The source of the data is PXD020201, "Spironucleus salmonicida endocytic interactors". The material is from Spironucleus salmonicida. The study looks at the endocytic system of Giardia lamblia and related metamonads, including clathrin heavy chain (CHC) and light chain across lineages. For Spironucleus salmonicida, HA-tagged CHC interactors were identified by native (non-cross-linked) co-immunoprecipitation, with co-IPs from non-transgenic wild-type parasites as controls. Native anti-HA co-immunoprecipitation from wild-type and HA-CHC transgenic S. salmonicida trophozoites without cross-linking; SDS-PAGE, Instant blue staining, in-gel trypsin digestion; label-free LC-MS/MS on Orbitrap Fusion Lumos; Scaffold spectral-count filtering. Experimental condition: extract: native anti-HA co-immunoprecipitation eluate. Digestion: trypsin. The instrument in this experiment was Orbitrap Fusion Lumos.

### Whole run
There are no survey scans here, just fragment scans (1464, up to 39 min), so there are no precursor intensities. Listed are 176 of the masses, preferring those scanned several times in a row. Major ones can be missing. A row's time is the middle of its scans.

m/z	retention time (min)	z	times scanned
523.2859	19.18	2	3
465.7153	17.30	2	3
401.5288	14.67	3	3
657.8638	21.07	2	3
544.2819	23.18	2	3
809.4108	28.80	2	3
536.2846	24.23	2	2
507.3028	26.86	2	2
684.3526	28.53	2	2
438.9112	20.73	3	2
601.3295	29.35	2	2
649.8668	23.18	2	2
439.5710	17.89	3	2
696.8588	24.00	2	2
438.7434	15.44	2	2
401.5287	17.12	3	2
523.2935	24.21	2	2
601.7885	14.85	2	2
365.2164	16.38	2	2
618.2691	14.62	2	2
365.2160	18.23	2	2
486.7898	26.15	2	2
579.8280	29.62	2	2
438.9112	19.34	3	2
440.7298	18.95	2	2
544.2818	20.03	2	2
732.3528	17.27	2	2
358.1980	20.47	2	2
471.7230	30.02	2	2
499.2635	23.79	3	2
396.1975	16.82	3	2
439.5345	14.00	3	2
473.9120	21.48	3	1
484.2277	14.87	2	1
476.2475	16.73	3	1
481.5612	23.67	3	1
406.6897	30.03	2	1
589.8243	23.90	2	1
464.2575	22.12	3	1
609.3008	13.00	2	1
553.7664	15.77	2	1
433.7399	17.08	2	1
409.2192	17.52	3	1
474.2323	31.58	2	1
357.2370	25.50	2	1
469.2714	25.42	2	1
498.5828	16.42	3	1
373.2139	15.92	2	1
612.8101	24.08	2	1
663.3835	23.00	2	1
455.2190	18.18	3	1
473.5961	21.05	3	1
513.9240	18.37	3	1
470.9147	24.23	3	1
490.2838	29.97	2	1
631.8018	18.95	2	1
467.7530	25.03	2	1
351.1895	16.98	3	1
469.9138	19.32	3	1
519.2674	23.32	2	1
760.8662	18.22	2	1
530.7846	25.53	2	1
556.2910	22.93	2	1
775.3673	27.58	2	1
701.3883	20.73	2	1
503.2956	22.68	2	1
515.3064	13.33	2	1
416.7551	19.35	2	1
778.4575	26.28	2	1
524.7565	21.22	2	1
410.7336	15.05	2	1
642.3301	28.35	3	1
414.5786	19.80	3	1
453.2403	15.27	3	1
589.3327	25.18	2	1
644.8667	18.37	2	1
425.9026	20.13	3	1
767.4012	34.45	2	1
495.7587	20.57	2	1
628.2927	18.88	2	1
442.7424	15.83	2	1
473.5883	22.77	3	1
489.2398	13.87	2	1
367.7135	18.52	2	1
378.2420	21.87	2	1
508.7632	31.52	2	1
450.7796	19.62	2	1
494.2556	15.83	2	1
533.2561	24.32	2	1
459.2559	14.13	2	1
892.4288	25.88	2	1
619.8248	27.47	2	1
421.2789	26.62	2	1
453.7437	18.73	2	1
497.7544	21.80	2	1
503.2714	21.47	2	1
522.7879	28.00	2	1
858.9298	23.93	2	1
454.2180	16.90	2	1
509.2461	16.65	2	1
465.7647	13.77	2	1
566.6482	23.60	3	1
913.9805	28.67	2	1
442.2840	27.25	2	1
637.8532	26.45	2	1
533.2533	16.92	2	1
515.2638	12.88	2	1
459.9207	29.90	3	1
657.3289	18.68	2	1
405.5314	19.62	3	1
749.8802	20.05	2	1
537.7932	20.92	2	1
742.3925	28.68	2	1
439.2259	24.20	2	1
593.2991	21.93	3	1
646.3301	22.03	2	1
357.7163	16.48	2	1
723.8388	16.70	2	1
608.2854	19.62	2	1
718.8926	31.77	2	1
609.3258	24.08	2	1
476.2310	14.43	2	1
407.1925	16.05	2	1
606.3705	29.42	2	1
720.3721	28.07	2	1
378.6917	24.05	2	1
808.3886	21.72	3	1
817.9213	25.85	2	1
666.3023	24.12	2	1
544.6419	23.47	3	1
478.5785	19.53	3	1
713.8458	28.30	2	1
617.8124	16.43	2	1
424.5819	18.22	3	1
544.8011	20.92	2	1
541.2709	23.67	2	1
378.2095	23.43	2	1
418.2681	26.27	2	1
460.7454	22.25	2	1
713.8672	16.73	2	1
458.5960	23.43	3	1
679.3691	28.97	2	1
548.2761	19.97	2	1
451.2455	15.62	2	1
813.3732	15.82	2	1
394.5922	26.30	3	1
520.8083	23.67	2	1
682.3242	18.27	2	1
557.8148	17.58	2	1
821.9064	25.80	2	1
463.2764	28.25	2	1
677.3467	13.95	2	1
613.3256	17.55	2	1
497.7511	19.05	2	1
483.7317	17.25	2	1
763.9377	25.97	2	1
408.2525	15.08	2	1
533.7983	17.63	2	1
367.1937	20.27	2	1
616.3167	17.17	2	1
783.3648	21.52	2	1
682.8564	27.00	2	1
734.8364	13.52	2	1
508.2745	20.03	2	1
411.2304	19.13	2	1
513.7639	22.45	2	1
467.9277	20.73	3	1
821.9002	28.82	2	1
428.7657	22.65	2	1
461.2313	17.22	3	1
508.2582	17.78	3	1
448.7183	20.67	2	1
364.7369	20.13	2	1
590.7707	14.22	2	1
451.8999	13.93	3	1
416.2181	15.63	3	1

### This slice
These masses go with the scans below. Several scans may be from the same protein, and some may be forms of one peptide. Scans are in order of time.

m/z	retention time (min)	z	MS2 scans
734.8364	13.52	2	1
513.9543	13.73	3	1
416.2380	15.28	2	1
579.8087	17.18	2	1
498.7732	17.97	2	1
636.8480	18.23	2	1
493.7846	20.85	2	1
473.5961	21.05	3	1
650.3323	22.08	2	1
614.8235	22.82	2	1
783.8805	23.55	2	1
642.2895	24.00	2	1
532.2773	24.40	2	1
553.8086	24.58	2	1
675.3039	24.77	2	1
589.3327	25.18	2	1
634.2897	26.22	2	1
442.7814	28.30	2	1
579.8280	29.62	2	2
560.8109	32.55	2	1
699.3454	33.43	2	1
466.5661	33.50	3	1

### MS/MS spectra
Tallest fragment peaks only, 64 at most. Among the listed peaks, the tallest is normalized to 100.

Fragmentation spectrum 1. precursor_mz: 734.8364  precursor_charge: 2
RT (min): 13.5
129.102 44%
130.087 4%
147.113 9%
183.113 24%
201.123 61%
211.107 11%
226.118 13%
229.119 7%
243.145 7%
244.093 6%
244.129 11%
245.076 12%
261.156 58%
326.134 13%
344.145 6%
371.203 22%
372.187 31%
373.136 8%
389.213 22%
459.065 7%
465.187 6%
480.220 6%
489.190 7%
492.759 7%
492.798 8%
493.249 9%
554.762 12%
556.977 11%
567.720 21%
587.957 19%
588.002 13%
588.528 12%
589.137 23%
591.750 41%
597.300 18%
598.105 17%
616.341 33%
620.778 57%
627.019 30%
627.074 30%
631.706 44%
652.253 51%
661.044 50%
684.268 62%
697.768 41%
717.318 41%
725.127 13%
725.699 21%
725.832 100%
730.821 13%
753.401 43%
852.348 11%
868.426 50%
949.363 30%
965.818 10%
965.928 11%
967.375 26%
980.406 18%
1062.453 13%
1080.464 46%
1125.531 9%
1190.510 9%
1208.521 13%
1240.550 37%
Ions assigned: 147.113 y(1) +K | 261.156 y(2) +N | 389.213 y(3) +Q | 616.341 y(5) +NI | 753.401 y(6) +H | 868.426 y(7) +D | 1125.531 y(9) +EQ | 1240.550 y(10) +D | 620.778 y(10) 2+ | 229.119 b(2) +EV | 344.145 b(3) +D | 967.375 b(8) | 1080.464 b(9) +I | 1208.521 b(10) +Q | 129.102 y(1)-H2O | 130.087 y(1)-NH3 | 243.145 y(2)-H2O | 244.129 y(2)-NH3 | 371.203 y(3)-H2O | 372.187 y(3)-NH3 | 211.107 b(2)-H2O | 326.134 b(3)-H2O | 949.363 b(8)-H2O | 1062.453 b(9)-H2O | 1190.510 b(10)-H2O | 201.123 a(2) | 725.832 prec-H2O 2+ | 244.093 int. QD | 245.076 int. DE | 373.136 int. DEQ | 480.220 int. DHNI | 493.249 int. HNIQ
Proposed peptide: EVDEQDHNIQNK - firm, 99%
Protein: Tubulin beta chain (SS50377_28696, A0A9P8RUS2)

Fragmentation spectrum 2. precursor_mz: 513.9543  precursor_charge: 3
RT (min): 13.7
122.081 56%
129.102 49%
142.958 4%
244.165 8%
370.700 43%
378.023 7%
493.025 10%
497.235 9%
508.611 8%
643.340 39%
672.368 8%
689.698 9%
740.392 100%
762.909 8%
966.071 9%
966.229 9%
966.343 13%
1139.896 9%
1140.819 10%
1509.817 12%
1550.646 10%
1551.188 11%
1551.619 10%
Ions assigned: 244.165 y(2) +PK | 643.340 y(6) | 740.392 y(7) +P | 370.700 y(7) 2+ | 672.368 b(6) | 129.102 y(1)-H2O | 497.235 int. PPSNT
Proposed peptide: KLQSNTKPPSNTPK - good, 90%
Protein: Uncharacterized protein (SS50377_14880, V6LM60)

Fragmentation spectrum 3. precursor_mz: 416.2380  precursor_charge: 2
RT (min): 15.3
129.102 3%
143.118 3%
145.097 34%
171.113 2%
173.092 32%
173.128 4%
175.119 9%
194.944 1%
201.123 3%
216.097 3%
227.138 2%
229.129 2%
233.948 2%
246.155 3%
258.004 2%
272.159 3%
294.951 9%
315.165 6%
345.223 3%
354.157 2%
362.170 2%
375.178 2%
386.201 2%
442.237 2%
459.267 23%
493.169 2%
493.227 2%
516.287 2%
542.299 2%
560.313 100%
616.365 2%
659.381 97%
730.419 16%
Ions assigned: 175.119 y(1) +R | 246.155 y(2) +A | 345.223 y(3) +V | 459.267 y(4) +N | 560.313 y(5) +T | 659.381 y(6) +V | 730.419 y(7) +A | 173.092 b(2) +TA | 272.159 b(3) +V | 229.129 y(2)-NH3 | 442.237 y(4)-NH3 | 542.299 y(5)-H2O | 145.097 a(2) | 143.118 int. AV-CO | 171.113 int. AV | 173.128 int. VT-CO | 201.123 int. VT | 216.097 int. TN | 315.165 int. VTN | 386.201 int. AVTN
Proposed peptide: TAVTNVAR - firm, 99%
Protein: WD40 repeat protein (SS50377_18659, V6LBI7)

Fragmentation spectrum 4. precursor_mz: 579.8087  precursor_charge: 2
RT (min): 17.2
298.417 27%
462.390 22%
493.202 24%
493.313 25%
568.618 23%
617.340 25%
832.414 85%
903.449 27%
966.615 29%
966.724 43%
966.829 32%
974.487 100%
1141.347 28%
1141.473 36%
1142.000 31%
Ions assigned: 832.414 y(9) | 903.449 y(10) +A | 974.487 y(11) +A
Proposed peptide: ALAASEGGIQGGK - good, 90%
Protein: Ankyrin repeat-containing protein (SS50377_16537, V6LG54)

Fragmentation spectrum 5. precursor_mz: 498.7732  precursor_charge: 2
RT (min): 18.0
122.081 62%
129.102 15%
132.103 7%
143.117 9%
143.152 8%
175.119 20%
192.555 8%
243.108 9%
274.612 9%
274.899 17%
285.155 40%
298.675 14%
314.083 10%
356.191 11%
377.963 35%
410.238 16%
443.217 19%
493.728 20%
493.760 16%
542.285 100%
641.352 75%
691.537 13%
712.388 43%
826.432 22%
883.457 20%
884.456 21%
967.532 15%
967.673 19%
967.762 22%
Ions assigned: 175.119 y(1) +R | 443.217 y(3) +MH | 542.285 y(4) +V | 641.352 y(5) +V | 712.388 y(6) +A | 826.432 y(7) +N | 883.457 y(8) +G | 285.155 b(3) +LGN | 356.191 b(4) +A | 143.117 a(2) | 243.108 int. GNA | 884.456 y(8) M+1
Proposed peptide: LGNAVVMHR - firm, 99%
Protein: Ankyrin repeat-containing protein (SS50377_16537, V6LG54)

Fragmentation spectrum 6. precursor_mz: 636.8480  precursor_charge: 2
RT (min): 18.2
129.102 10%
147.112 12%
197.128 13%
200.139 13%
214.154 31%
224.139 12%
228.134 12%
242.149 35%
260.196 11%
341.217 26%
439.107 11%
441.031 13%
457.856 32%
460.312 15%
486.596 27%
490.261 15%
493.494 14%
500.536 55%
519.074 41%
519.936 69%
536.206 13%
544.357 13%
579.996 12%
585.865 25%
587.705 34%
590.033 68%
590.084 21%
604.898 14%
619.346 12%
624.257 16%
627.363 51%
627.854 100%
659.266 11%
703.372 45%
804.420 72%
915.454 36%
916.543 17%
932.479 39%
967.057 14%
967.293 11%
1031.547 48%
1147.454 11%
Ions assigned: 147.112 y(1) +K | 490.261 y(5) | 703.372 y(8) +GGV | 804.420 y(9) +T | 932.479 y(10) +Q | 1031.547 y(11) +V | 242.149 b(2) +QL | 341.217 b(3) +V | 129.102 y(1)-H2O | 915.454 y(10)-NH3 | 224.139 b(2)-H2O | 214.154 a(2) | 200.139 int. VQ-CO | 228.134 int. VQ
Proposed peptide: QLVQTGGVGNATK - firm, 98%
Protein: Uncharacterized protein (SS50377_15151, V6LWE0)

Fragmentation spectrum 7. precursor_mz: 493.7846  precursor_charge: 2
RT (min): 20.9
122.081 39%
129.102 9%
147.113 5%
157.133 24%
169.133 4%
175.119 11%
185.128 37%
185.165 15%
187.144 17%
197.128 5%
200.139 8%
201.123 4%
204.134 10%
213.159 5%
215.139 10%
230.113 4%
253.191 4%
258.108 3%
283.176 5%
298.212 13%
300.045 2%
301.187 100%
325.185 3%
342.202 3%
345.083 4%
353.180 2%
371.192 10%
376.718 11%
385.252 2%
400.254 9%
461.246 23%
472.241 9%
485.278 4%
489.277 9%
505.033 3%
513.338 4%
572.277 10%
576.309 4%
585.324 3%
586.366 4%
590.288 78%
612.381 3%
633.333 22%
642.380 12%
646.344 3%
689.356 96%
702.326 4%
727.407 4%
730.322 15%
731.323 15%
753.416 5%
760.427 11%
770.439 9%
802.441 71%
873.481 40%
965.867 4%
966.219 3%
Ions assigned: 175.119 y(1) +R | 461.246 y(4) +TNA | 590.288 y(5) +E | 689.356 y(6) +V | 802.441 y(7) +I | 873.481 y(8) +A | 185.128 b(2) +IA | 298.212 b(3) +I | 572.277 y(5)-H2O | 157.133 a(2) | 185.165 int. IV-CO | 213.159 int. IV | 342.202 int. IVE
Proposed peptide: IAIVETNAR - firm, 98%
Protein: MYND-type domain-containing protein (SS50377_12340, V6LSQ4)

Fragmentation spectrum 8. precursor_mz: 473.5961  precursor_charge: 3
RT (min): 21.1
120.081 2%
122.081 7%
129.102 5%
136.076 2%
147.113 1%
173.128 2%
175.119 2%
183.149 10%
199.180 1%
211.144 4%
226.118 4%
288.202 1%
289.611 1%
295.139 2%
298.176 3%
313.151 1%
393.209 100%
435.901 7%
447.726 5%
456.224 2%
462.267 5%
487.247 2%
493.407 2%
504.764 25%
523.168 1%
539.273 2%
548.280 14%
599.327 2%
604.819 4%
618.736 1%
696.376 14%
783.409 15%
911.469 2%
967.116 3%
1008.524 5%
Ions assigned: 175.119 y(1) +R | 288.202 y(2) +L | 462.267 y(4) +SS | 599.327 y(5) +H | 696.376 y(6) +P | 783.409 y(7) +S | 911.469 y(8) +Q | 1008.524 y(9) +P | 504.764 y(9) 2+ | 548.280 y(10) 2+ +S | 604.819 y(11) 2+ +L | 435.901 y(12) 3+ +P | 211.144 b(2) +IP | 447.726 y(8)-NH3 2+ | 539.273 y(10)-H2O 2+ | 183.149 a(2) | 226.118 int. PQ | 295.139 int. SPQ-H2O | 298.176 int. PLS | 313.151 int. SPQ
Proposed peptide: IPLSPQSPHSSLR - firm, 99%
Protein: Serine/threonine-protein phosphatase 2A (SS50377_13752, V6LNI8)

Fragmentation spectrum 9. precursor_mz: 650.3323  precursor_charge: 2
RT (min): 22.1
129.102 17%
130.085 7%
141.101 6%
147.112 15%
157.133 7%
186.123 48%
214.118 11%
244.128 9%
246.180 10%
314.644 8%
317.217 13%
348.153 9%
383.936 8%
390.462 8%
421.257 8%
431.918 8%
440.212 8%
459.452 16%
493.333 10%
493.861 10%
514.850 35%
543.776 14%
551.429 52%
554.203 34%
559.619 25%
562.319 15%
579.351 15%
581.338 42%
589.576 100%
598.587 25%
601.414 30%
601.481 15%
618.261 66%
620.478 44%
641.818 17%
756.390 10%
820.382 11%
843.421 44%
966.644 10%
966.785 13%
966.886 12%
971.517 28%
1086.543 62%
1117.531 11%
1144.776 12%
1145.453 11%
Ions assigned: 147.112 y(1) +K | 246.180 y(2) +V | 317.217 y(3) +A | 756.390 y(6) +YFE | 843.421 y(7) +S | 971.517 y(8) +K | 1086.543 y(9) +D | 543.776 y(9) 2+ | 214.118 b(2) +NV | 129.102 y(1)-H2O | 130.085 y(1)-NH3 | 440.212 b(4)-NH3 | 186.123 a(2) | 641.818 prec-NH3 2+ | 348.153 int. FEA
Proposed peptide: NVDKSYFEAVK - firm, 99%
Protein: phenylalanine--tRNA ligase (SS50377_28740, A0A9P8RU46)

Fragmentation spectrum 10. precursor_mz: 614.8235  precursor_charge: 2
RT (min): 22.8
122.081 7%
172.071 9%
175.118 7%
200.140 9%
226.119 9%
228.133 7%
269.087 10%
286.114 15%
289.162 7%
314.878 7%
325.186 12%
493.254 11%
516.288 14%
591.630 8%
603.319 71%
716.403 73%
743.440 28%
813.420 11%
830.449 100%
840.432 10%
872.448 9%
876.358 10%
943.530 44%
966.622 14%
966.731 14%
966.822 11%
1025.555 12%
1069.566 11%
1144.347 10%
Ions assigned: 175.118 y(1) +R | 289.162 y(2) +N | 516.288 y(4) +NL | 603.319 y(5) +S | 716.403 y(6) +L | 830.449 y(7) +N | 943.530 y(8) +L | 172.071 b(2) +NG | 286.114 b(3) +N | 813.420 y(7)-NH3 | 269.087 b(3)-NH3 | 200.140 int. NL-CO | 228.133 int. NL
Proposed peptide: NGNLNLSNLNR - firm, 99%
Protein: Ankyrin repeat-containing protein (SS50377_16537, V6LG54)

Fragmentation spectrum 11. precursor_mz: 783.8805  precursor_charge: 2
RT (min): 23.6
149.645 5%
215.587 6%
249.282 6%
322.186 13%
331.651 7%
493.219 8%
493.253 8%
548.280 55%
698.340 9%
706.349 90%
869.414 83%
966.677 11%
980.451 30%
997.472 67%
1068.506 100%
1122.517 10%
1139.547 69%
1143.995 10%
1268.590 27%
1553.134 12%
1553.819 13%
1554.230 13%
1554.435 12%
Ions assigned: 322.186 y(2) +FR | 548.280 y(4) +PE | 706.349 y(6) +GT | 869.414 y(7) +Y | 997.472 y(8) +Q | 1068.506 y(9) +A | 1139.547 y(10) +A | 1268.590 y(11) +E | 698.340 b(7) | 980.451 y(8)-NH3 | 1122.517 y(10)-NH3
Proposed peptide: LGQEAAQYGTPEFR - firm, 99%
Protein: phenylalanine--tRNA ligase (SS50377_28740, A0A9P8RU46)

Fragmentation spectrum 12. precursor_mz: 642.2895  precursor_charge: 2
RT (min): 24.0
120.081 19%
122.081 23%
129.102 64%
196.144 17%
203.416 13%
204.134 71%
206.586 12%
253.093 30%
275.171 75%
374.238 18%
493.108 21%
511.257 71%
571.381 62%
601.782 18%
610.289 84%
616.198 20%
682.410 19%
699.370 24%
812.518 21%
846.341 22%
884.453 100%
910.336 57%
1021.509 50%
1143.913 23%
Ions assigned: 204.134 y(2) +GK | 275.171 y(3) +A | 374.238 y(4) +V | 884.453 y(8) | 1021.509 y(9) +H | 511.257 y(9) 2+ | 616.198 b(5) | 910.336 b(7) +FF | 129.102 y(1)-H2O | 846.341 b(7)-CH4SO | 610.289 prec-CH4SO 2+ | 253.093 int. HD | 120.081 immonium F
Proposed peptide: DM[+15.9949]HDTFFVAGK - firm, 99%
Protein: phenylalanine--tRNA ligase (SS50377_28740, A0A9P8RU46)

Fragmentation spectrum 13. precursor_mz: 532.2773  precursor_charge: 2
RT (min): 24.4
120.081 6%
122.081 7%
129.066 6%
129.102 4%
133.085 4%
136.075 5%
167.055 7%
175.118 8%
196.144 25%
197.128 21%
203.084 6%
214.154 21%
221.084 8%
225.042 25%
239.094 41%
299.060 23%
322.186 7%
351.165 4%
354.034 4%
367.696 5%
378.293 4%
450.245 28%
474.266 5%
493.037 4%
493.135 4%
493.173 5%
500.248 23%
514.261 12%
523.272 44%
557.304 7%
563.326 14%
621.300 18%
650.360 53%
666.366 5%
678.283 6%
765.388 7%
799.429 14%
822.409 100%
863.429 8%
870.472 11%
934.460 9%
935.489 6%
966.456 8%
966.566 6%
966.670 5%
Ions assigned: 175.118 y(1) +R | 322.186 y(2) +F | 450.245 y(3) +Q | 563.326 y(4) +I | 650.360 y(5) +S | 765.388 y(6) +D | 822.409 y(7) +G | 935.489 y(8) +I | 214.154 a(2) | 523.272 prec-H2O 2+ | 120.081 immonium F
Proposed peptide: QIGDSIQFR - good, 90%
Protein: Serine/threonine-protein phosphatase 2A (SS50377_13752, V6LNI8)

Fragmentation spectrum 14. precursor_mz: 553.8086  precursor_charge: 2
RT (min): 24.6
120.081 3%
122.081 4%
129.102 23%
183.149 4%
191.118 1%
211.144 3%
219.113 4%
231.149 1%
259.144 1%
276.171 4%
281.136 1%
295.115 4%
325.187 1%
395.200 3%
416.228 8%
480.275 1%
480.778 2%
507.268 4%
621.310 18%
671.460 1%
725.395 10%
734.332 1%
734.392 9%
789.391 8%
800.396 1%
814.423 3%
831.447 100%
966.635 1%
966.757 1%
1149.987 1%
Ions assigned: 507.268 y(4) | 621.310 y(5) +N | 734.392 y(6) +L | 831.447 y(7) +P | 416.228 y(7) 2+ | 480.275 y(8) 2+ +K | 276.171 b(2) +FK | 814.423 y(7)-NH3 | 259.144 b(2)-NH3 | 183.149 int. PL-CO | 211.144 int. PL | 325.187 int. PLN | 120.081 immonium F
Proposed peptide: FKPLNFNAR - firm, 98%
Protein: phenylalanine--tRNA ligase (SS50377_28740, A0A9P8RU46)

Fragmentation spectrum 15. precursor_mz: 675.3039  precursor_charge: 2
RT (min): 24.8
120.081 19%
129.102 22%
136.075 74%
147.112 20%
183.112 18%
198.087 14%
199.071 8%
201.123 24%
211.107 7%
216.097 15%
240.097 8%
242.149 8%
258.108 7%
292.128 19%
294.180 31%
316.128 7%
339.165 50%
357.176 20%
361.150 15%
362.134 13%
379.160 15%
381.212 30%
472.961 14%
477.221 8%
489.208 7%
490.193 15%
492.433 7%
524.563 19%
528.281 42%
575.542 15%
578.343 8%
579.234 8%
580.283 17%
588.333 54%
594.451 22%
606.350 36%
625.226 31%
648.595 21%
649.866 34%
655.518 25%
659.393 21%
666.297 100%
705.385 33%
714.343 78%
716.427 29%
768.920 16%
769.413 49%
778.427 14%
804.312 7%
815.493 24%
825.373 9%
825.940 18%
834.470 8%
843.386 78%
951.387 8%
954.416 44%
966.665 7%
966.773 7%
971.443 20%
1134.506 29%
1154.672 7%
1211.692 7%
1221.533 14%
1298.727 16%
Ions assigned: 147.112 y(1) +K | 294.180 y(2) +F | 381.212 y(3) +S | 528.281 y(4) +F | 714.343 y(6) +GE | 843.386 y(7) +E | 971.443 y(8) +Q | 1134.506 y(9) +Y | 1221.533 y(10) +S | 216.097 b(2) +QS | 379.160 b(3) +Y | 129.102 y(1)-H2O | 825.373 y(7)-H2O | 954.416 y(8)-NH3 | 477.221 y(8)-H2O 2+ | 198.087 b(2)-H2O | 199.071 b(2)-NH3 | 361.150 b(3)-H2O | 362.134 b(3)-NH3 | 489.208 b(4)-H2O | 490.193 b(4)-NH3 | 804.312 b(7)-H2O | 951.387 b(8)-H2O | 666.297 prec-H2O 2+ | 240.097 int. QE-H2O | 258.108 int. QE | 292.128 int. YQ | 120.081 immonium F | 136.075 immonium Y
Proposed peptide: QSYQEGEFSFK - firm, 99%
Protein: Ankyrin repeat-containing protein (SS50377_16537, V6LG54)

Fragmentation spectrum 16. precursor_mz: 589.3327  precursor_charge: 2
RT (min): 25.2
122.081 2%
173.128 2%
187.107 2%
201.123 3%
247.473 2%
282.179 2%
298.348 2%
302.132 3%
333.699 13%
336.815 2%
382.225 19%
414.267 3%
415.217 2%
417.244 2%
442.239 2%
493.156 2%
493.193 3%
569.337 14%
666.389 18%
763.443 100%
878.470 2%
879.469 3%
Ions assigned: 569.337 y(5) | 666.389 y(6) +P | 333.699 y(6) 2+ | 763.443 y(7) +P | 382.225 y(7) 2+ | 878.470 y(8) +D | 201.123 b(2) +LS | 415.217 b(4) +VD | 282.179 b(3)-H2O | 173.128 a(2) | 187.107 int. SV | 302.132 int. SVD | 879.469 y(8) M+1
Proposed peptide: LSVDPPPSLPR - firm, 99%
Protein: Uncharacterized protein (SS50377_17119, V6LFY4)

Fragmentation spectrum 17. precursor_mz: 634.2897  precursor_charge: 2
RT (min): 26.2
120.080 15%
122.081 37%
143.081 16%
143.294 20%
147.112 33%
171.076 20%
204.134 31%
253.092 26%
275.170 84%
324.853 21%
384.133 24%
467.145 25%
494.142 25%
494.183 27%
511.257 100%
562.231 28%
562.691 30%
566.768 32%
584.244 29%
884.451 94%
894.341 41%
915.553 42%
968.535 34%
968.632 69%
Relative to scan 12, this peptide measures about 16.00 Da lighter. The peaks in common include scan 12's y(2), y(3), y(8) and y(9) 2+. Shifted by that mass: scan 12's b(7) to 894.341.
Ions assigned: 147.112 y(1) +K | 204.134 y(2) +G | 275.170 y(3) +A | 884.451 y(8) | 511.257 y(9) 2+ +H | 384.133 b(3) +DMH | 894.341 b(7) | 253.092 int. HD | 120.080 immonium F
Proposed peptide: DMHDTFFVAGK - firm, 99%
Protein: phenylalanine--tRNA ligase (SS50377_28740, A0A9P8RU46)

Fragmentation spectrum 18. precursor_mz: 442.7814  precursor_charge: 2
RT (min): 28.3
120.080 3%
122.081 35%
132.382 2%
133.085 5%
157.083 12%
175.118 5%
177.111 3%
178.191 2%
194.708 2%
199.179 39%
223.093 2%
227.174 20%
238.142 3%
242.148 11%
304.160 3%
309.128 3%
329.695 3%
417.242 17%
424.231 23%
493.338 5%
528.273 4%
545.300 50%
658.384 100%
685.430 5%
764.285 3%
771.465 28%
Ions assigned: 175.118 y(1) +R | 304.160 y(2) +E | 417.242 y(3) +L | 545.300 y(4) +Q | 658.384 y(5) +I | 329.695 y(5) 2+ | 771.465 y(6) +L | 227.174 b(2) +LL | 528.273 y(4)-NH3 | 199.179 a(2) | 242.148 int. IQ
Proposed peptide: LLIQLER - firm, 99%
Protein: Ankyrin repeat-containing protein (SS50377_16537, V6LG54)

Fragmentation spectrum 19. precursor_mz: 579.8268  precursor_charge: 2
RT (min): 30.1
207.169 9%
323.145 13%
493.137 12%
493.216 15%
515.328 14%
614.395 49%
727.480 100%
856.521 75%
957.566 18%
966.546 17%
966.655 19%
Ions assigned: 515.328 y(4) | 614.395 y(5) +V | 727.480 y(6) +I | 856.521 y(7) +E | 957.566 y(8) +T
Proposed peptide: GGSTEIVNLLR - firm, 99%
Protein: Ankyrin repeat-containing protein (SS50377_16537, V6LG54)

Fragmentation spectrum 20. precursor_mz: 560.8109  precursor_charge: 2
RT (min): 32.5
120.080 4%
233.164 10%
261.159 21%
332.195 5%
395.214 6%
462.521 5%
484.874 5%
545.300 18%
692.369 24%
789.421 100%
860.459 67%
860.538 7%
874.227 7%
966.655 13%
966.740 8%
Ions assigned: 545.300 y(5) | 692.369 y(6) +F | 789.421 y(7) +P | 395.214 y(7) 2+ | 860.459 y(8) +A | 261.159 b(2) +FL | 332.195 b(3) +A | 233.164 a(2) | 120.080 immonium F
Proposed peptide: FLAPFEGALR - good, 90%
Protein: Ankyrin repeat-containing protein (SS50377_16537, V6LG54)

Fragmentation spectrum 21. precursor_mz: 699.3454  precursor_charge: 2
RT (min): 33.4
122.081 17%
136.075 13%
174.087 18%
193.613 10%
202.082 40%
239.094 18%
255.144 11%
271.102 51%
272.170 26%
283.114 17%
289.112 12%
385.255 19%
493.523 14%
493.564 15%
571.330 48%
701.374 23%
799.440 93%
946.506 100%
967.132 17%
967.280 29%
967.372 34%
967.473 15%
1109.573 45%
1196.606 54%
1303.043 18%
Ions assigned: 272.170 y(2) +PR | 385.255 y(3) +I | 571.330 y(4) +W | 799.440 y(6) +VE | 946.506 y(7) +F | 1109.573 y(8) +Y | 1196.606 y(9) +S | 202.082 b(2) +NS | 289.112 b(3) +S | 255.144 y(2)-NH3 | 271.102 b(3)-H2O | 174.087 a(2) | 136.075 immonium Y
Proposed peptide: NSSYFVEWIPR - firm, 99%
Protein: Tubulin beta chain (SS50377_28696, A0A9P8RUS2)

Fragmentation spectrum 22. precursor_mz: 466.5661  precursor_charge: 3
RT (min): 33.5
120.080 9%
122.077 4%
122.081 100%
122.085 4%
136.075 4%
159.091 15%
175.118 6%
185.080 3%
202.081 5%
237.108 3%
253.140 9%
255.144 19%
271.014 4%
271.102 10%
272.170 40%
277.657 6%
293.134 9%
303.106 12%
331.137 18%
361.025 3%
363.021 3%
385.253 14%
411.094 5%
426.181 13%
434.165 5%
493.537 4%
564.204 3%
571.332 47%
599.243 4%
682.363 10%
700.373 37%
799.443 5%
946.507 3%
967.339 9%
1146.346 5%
Same neutral mass as scan 21, at another charge and at about the same time. Shared peaks include scan 21's b(2), y(2), y(3), y(4), y(6) and y(7).
Ions assigned: 175.118 y(1) +R | 272.170 y(2) +P | 385.253 y(3) +I | 571.332 y(4) +W | 700.373 y(5) +E | 799.443 y(6) +V | 946.507 y(7) +F | 202.081 b(2) +NS | 599.243 b(5) +SYF | 255.144 y(2)-NH3 | 277.657 y(4)-NH3 2+ | 682.363 y(5)-H2O | 271.102 b(3)-H2O | 434.165 b(4)-H2O | 120.080 immonium F | 136.075 immonium Y | 159.091 immonium W
Proposed peptide: NSSYFVEWIPR - firm, 99%
Protein: Tubulin beta chain (SS50377_28696, A0A9P8RUS2)

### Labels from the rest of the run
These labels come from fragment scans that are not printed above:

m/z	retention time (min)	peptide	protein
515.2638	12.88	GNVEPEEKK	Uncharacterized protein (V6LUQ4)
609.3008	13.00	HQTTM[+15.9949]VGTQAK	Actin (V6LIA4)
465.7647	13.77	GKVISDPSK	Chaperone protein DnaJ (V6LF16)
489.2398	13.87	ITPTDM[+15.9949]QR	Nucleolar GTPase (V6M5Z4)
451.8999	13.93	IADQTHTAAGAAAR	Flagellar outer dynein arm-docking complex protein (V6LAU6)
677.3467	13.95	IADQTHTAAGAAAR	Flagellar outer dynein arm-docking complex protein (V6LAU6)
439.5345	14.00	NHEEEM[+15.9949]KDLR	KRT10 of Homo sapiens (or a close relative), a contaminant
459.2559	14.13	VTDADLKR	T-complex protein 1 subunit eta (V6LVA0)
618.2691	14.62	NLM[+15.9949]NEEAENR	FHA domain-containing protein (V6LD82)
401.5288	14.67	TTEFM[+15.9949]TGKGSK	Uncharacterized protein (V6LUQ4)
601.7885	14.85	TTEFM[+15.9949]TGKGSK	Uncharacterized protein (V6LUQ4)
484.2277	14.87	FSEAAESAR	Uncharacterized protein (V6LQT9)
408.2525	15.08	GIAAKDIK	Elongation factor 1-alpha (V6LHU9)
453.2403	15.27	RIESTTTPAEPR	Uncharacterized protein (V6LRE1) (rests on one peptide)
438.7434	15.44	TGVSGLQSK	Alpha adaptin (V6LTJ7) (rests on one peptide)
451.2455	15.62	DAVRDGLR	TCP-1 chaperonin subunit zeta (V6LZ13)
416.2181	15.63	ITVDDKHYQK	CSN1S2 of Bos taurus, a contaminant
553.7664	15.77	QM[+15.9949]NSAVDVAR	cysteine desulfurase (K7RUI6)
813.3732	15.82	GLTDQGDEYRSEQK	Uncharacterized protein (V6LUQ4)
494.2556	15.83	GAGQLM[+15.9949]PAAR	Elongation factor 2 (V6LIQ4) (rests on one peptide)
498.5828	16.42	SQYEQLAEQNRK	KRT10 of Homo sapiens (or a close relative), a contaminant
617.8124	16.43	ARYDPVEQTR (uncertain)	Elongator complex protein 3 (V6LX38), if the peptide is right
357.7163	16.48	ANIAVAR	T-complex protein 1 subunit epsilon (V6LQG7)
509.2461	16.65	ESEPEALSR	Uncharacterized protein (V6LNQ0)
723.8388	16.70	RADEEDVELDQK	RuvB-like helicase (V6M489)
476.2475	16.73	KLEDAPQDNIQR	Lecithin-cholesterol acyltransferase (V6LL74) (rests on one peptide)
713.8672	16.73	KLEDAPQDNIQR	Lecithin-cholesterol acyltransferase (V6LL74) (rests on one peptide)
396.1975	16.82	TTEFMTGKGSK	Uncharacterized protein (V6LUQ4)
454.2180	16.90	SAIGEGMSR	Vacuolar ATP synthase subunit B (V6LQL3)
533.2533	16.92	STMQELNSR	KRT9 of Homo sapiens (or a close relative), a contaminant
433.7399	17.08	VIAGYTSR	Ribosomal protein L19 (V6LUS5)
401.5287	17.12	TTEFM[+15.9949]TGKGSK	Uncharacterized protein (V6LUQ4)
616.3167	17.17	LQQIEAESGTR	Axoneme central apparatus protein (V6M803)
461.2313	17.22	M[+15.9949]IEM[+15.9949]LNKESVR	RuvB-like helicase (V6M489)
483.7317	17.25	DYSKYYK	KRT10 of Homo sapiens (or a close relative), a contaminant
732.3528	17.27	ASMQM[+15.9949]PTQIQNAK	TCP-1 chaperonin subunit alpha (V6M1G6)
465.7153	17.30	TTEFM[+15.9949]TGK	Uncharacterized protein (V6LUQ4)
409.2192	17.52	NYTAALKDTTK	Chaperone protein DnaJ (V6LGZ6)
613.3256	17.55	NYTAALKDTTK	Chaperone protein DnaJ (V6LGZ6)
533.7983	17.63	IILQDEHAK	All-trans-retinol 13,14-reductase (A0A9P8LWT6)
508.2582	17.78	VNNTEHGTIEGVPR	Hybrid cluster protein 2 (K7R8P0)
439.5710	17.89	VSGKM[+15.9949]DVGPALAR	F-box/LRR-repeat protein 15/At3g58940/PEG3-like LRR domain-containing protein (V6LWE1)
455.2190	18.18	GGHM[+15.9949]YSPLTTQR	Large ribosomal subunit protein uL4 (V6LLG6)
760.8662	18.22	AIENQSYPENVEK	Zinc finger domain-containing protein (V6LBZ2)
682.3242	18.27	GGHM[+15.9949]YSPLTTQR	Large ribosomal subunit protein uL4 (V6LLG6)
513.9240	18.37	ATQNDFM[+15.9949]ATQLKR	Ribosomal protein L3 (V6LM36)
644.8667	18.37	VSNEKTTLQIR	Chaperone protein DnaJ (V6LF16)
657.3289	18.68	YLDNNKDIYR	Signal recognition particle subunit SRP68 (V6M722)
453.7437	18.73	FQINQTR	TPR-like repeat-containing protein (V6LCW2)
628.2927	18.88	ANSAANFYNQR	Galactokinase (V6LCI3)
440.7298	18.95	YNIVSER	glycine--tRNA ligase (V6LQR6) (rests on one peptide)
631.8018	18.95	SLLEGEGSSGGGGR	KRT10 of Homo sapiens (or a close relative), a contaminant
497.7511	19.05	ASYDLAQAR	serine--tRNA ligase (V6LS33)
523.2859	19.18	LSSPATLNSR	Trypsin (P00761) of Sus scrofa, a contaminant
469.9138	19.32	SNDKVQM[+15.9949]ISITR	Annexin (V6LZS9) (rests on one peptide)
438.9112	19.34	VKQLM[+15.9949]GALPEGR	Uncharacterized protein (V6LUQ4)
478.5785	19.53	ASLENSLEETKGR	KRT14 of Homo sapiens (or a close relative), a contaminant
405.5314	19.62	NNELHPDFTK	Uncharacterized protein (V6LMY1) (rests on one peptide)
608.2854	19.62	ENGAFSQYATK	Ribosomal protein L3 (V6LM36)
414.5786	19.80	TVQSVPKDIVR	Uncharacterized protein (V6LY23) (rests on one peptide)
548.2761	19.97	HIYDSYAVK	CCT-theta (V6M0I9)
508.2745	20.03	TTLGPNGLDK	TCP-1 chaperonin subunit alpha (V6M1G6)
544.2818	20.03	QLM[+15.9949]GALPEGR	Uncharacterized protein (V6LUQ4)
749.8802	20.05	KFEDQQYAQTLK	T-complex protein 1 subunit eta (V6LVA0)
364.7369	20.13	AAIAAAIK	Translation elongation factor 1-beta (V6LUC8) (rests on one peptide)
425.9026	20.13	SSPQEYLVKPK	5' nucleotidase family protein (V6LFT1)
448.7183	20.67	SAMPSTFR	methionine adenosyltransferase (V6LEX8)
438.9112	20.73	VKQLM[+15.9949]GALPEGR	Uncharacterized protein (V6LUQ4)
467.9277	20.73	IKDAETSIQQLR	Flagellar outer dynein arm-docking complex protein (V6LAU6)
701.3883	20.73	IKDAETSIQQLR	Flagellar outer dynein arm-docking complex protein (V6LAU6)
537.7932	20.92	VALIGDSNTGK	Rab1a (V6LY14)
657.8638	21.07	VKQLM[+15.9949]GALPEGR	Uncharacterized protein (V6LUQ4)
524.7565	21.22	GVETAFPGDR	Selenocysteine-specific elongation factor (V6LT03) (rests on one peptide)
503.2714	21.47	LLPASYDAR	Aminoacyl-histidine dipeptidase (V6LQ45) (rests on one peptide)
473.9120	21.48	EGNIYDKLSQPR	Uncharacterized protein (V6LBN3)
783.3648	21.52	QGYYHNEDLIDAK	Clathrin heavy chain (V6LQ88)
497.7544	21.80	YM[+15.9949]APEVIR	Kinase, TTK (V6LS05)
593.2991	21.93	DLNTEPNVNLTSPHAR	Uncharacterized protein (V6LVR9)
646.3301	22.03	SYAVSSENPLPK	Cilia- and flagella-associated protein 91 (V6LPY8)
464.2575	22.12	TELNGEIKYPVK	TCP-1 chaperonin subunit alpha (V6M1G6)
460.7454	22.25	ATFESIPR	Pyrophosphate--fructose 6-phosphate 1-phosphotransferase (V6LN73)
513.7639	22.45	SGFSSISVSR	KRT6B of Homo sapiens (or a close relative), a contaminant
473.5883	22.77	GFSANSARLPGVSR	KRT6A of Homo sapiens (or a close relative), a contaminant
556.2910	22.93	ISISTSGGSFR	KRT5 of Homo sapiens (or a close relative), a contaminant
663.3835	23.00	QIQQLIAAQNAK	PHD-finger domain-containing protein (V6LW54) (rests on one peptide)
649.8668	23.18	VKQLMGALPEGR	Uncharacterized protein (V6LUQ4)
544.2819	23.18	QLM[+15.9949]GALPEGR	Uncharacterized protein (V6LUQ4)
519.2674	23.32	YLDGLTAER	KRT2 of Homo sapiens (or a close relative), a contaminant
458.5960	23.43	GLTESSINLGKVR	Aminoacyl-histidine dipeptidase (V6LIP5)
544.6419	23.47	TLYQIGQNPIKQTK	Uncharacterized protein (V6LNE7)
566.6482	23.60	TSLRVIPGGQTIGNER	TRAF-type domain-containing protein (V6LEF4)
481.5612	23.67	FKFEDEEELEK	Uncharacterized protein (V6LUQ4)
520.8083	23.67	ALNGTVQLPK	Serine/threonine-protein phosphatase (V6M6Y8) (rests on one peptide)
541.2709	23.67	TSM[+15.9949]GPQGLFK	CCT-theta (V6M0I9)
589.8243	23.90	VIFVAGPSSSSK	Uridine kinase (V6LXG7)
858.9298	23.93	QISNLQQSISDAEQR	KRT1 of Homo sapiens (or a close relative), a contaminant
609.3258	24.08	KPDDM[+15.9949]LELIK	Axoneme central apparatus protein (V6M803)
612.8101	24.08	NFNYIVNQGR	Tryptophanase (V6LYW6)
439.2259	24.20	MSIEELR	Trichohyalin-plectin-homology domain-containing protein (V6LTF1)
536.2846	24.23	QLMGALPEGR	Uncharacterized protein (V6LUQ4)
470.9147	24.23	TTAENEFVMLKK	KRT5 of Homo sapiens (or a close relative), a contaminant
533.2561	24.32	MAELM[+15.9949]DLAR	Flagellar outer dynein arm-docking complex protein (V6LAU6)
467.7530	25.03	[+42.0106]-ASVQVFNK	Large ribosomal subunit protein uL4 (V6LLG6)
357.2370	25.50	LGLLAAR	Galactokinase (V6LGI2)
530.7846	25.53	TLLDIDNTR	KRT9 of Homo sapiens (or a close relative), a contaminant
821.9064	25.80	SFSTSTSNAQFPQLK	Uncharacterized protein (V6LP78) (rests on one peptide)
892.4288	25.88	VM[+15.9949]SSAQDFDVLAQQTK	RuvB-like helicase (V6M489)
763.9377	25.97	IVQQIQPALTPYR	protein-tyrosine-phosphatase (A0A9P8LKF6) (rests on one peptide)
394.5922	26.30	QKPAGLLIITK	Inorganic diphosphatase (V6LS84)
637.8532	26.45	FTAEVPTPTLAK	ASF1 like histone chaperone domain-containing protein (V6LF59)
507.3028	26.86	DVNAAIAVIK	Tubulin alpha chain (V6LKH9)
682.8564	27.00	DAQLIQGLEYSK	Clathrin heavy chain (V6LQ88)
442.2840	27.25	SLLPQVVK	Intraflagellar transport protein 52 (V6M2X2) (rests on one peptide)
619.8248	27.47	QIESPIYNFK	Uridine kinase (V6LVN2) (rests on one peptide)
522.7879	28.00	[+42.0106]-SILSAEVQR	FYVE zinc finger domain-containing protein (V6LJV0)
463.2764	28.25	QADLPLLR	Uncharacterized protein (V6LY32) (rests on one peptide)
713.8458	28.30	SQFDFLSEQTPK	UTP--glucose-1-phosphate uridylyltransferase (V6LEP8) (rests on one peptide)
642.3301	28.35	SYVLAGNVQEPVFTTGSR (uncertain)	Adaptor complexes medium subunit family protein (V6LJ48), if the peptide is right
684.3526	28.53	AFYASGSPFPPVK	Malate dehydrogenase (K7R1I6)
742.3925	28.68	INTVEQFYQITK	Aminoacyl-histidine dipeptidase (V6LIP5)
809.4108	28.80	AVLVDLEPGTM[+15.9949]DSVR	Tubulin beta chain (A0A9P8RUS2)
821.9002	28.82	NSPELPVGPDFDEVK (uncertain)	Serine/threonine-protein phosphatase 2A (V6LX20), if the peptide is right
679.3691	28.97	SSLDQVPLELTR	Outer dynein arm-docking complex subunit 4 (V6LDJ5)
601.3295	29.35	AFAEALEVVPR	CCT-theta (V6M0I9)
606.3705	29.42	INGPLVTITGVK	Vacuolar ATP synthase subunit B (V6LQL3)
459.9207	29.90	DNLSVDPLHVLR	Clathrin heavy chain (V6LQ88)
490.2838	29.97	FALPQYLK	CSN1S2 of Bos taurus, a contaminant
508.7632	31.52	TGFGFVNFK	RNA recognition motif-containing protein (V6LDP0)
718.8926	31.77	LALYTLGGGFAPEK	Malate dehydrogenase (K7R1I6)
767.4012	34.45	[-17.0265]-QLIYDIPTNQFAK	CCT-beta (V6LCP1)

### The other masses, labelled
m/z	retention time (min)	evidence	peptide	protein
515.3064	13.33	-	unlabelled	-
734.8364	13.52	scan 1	EVDEQDHNIQNK	Tubulin beta chain (A0A9P8RUS2)
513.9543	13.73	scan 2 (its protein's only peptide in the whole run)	KLQSNTKPPSNTPK	Uncharacterized protein (V6LM60) (rests on one peptide)
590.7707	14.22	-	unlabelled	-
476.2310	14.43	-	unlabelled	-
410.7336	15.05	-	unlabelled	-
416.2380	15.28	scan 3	TAVTNVAR	WD40 repeat protein (V6LBI7)
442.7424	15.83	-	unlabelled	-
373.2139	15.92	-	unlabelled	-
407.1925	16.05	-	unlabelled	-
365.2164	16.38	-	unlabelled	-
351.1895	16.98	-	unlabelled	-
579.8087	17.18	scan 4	ALAASEGGIQGGK	Ankyrin repeat-containing protein (V6LG54)
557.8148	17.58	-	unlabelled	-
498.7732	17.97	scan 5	LGNAVVMHR	Ankyrin repeat-containing protein (V6LG54)
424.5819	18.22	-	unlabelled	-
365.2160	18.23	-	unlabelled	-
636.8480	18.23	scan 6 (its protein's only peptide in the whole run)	QLVQTGGVGNATK	Uncharacterized protein (V6LWE0) (rests on one peptide)
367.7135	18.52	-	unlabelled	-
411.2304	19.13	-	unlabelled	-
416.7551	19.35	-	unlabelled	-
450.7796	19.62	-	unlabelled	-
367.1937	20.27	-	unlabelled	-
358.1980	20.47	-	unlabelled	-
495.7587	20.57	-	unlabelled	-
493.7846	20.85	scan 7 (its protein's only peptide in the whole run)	IAIVETNAR	MYND-type domain-containing protein (V6LSQ4) (rests on one peptide)
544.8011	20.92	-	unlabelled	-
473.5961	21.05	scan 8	IPLSPQSPHSSLR	Serine/threonine-protein phosphatase 2A (V6LNI8)
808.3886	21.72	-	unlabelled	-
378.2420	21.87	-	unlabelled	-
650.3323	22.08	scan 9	NVDKSYFEAVK	phenylalanine--tRNA ligase (A0A9P8RU46)
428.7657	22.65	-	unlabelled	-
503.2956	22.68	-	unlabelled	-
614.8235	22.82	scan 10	NGNLNLSNLNR	Ankyrin repeat-containing protein (V6LG54)
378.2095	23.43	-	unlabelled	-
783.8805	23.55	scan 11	LGQEAAQYGTPEFR	phenylalanine--tRNA ligase (A0A9P8RU46)
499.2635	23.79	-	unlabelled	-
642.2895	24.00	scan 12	DM[+15.9949]HDTFFVAGK	phenylalanine--tRNA ligase (A0A9P8RU46)
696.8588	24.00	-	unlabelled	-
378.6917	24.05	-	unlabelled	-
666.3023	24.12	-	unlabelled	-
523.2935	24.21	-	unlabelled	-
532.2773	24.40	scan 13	QIGDSIQFR	Serine/threonine-protein phosphatase 2A (V6LNI8)
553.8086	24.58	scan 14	FKPLNFNAR	phenylalanine--tRNA ligase (A0A9P8RU46)
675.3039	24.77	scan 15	QSYQEGEFSFK	Ankyrin repeat-containing protein (V6LG54)
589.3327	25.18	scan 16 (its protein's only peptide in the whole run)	LSVDPPPSLPR	Uncharacterized protein (V6LFY4) (rests on one peptide)
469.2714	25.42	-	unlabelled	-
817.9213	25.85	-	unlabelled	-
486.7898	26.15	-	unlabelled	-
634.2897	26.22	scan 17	DMHDTFFVAGK	phenylalanine--tRNA ligase (A0A9P8RU46)
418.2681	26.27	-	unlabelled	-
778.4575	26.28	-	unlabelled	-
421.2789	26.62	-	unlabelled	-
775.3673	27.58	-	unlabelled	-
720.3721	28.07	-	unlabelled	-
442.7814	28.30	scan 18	LLIQLER	Ankyrin repeat-containing protein (V6LG54)
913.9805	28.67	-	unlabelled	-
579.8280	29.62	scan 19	GGSTEIVNLLR	Ankyrin repeat-containing protein (V6LG54)
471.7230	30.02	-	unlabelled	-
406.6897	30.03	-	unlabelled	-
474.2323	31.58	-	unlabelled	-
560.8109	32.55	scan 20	FLAPFEGALR	Ankyrin repeat-containing protein (V6LG54)
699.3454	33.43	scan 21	NSSYFVEWIPR	Tubulin beta chain (A0A9P8RUS2)
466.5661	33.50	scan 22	NSSYFVEWIPR	Tubulin beta chain (A0A9P8RUS2)

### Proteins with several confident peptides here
- Scans 1, 21 and 22: 2 peptides of Tubulin beta chain (SS50377_28696, A0A9P8RUS2). These scans cover residues 325-347 of its 445 residues.
- Scans 4, 5, 10, 15, 18, 19 and 20: 7 peptides of Ankyrin repeat-containing protein (SS50377_16537, V6LG54). These scans cover residues 53-59, 84-93, 196-208, 251-261, 319-327, 332-342 and 458-468 of its 524 residues.
- Scans 8 and 13: 2 peptides of Serine/threonine-protein phosphatase 2A (SS50377_13752, V6LNI8). These scans cover residues 45-57 and 454-462 of its 540 residues.
- Scans 9, 11, 12, 14 and 17: 4 peptides of phenylalanine--tRNA ligase (SS50377_28740, A0A9P8RU46). These scans cover residues 73-86, 205-213, 270-280 and 288-298 of its 494 residues.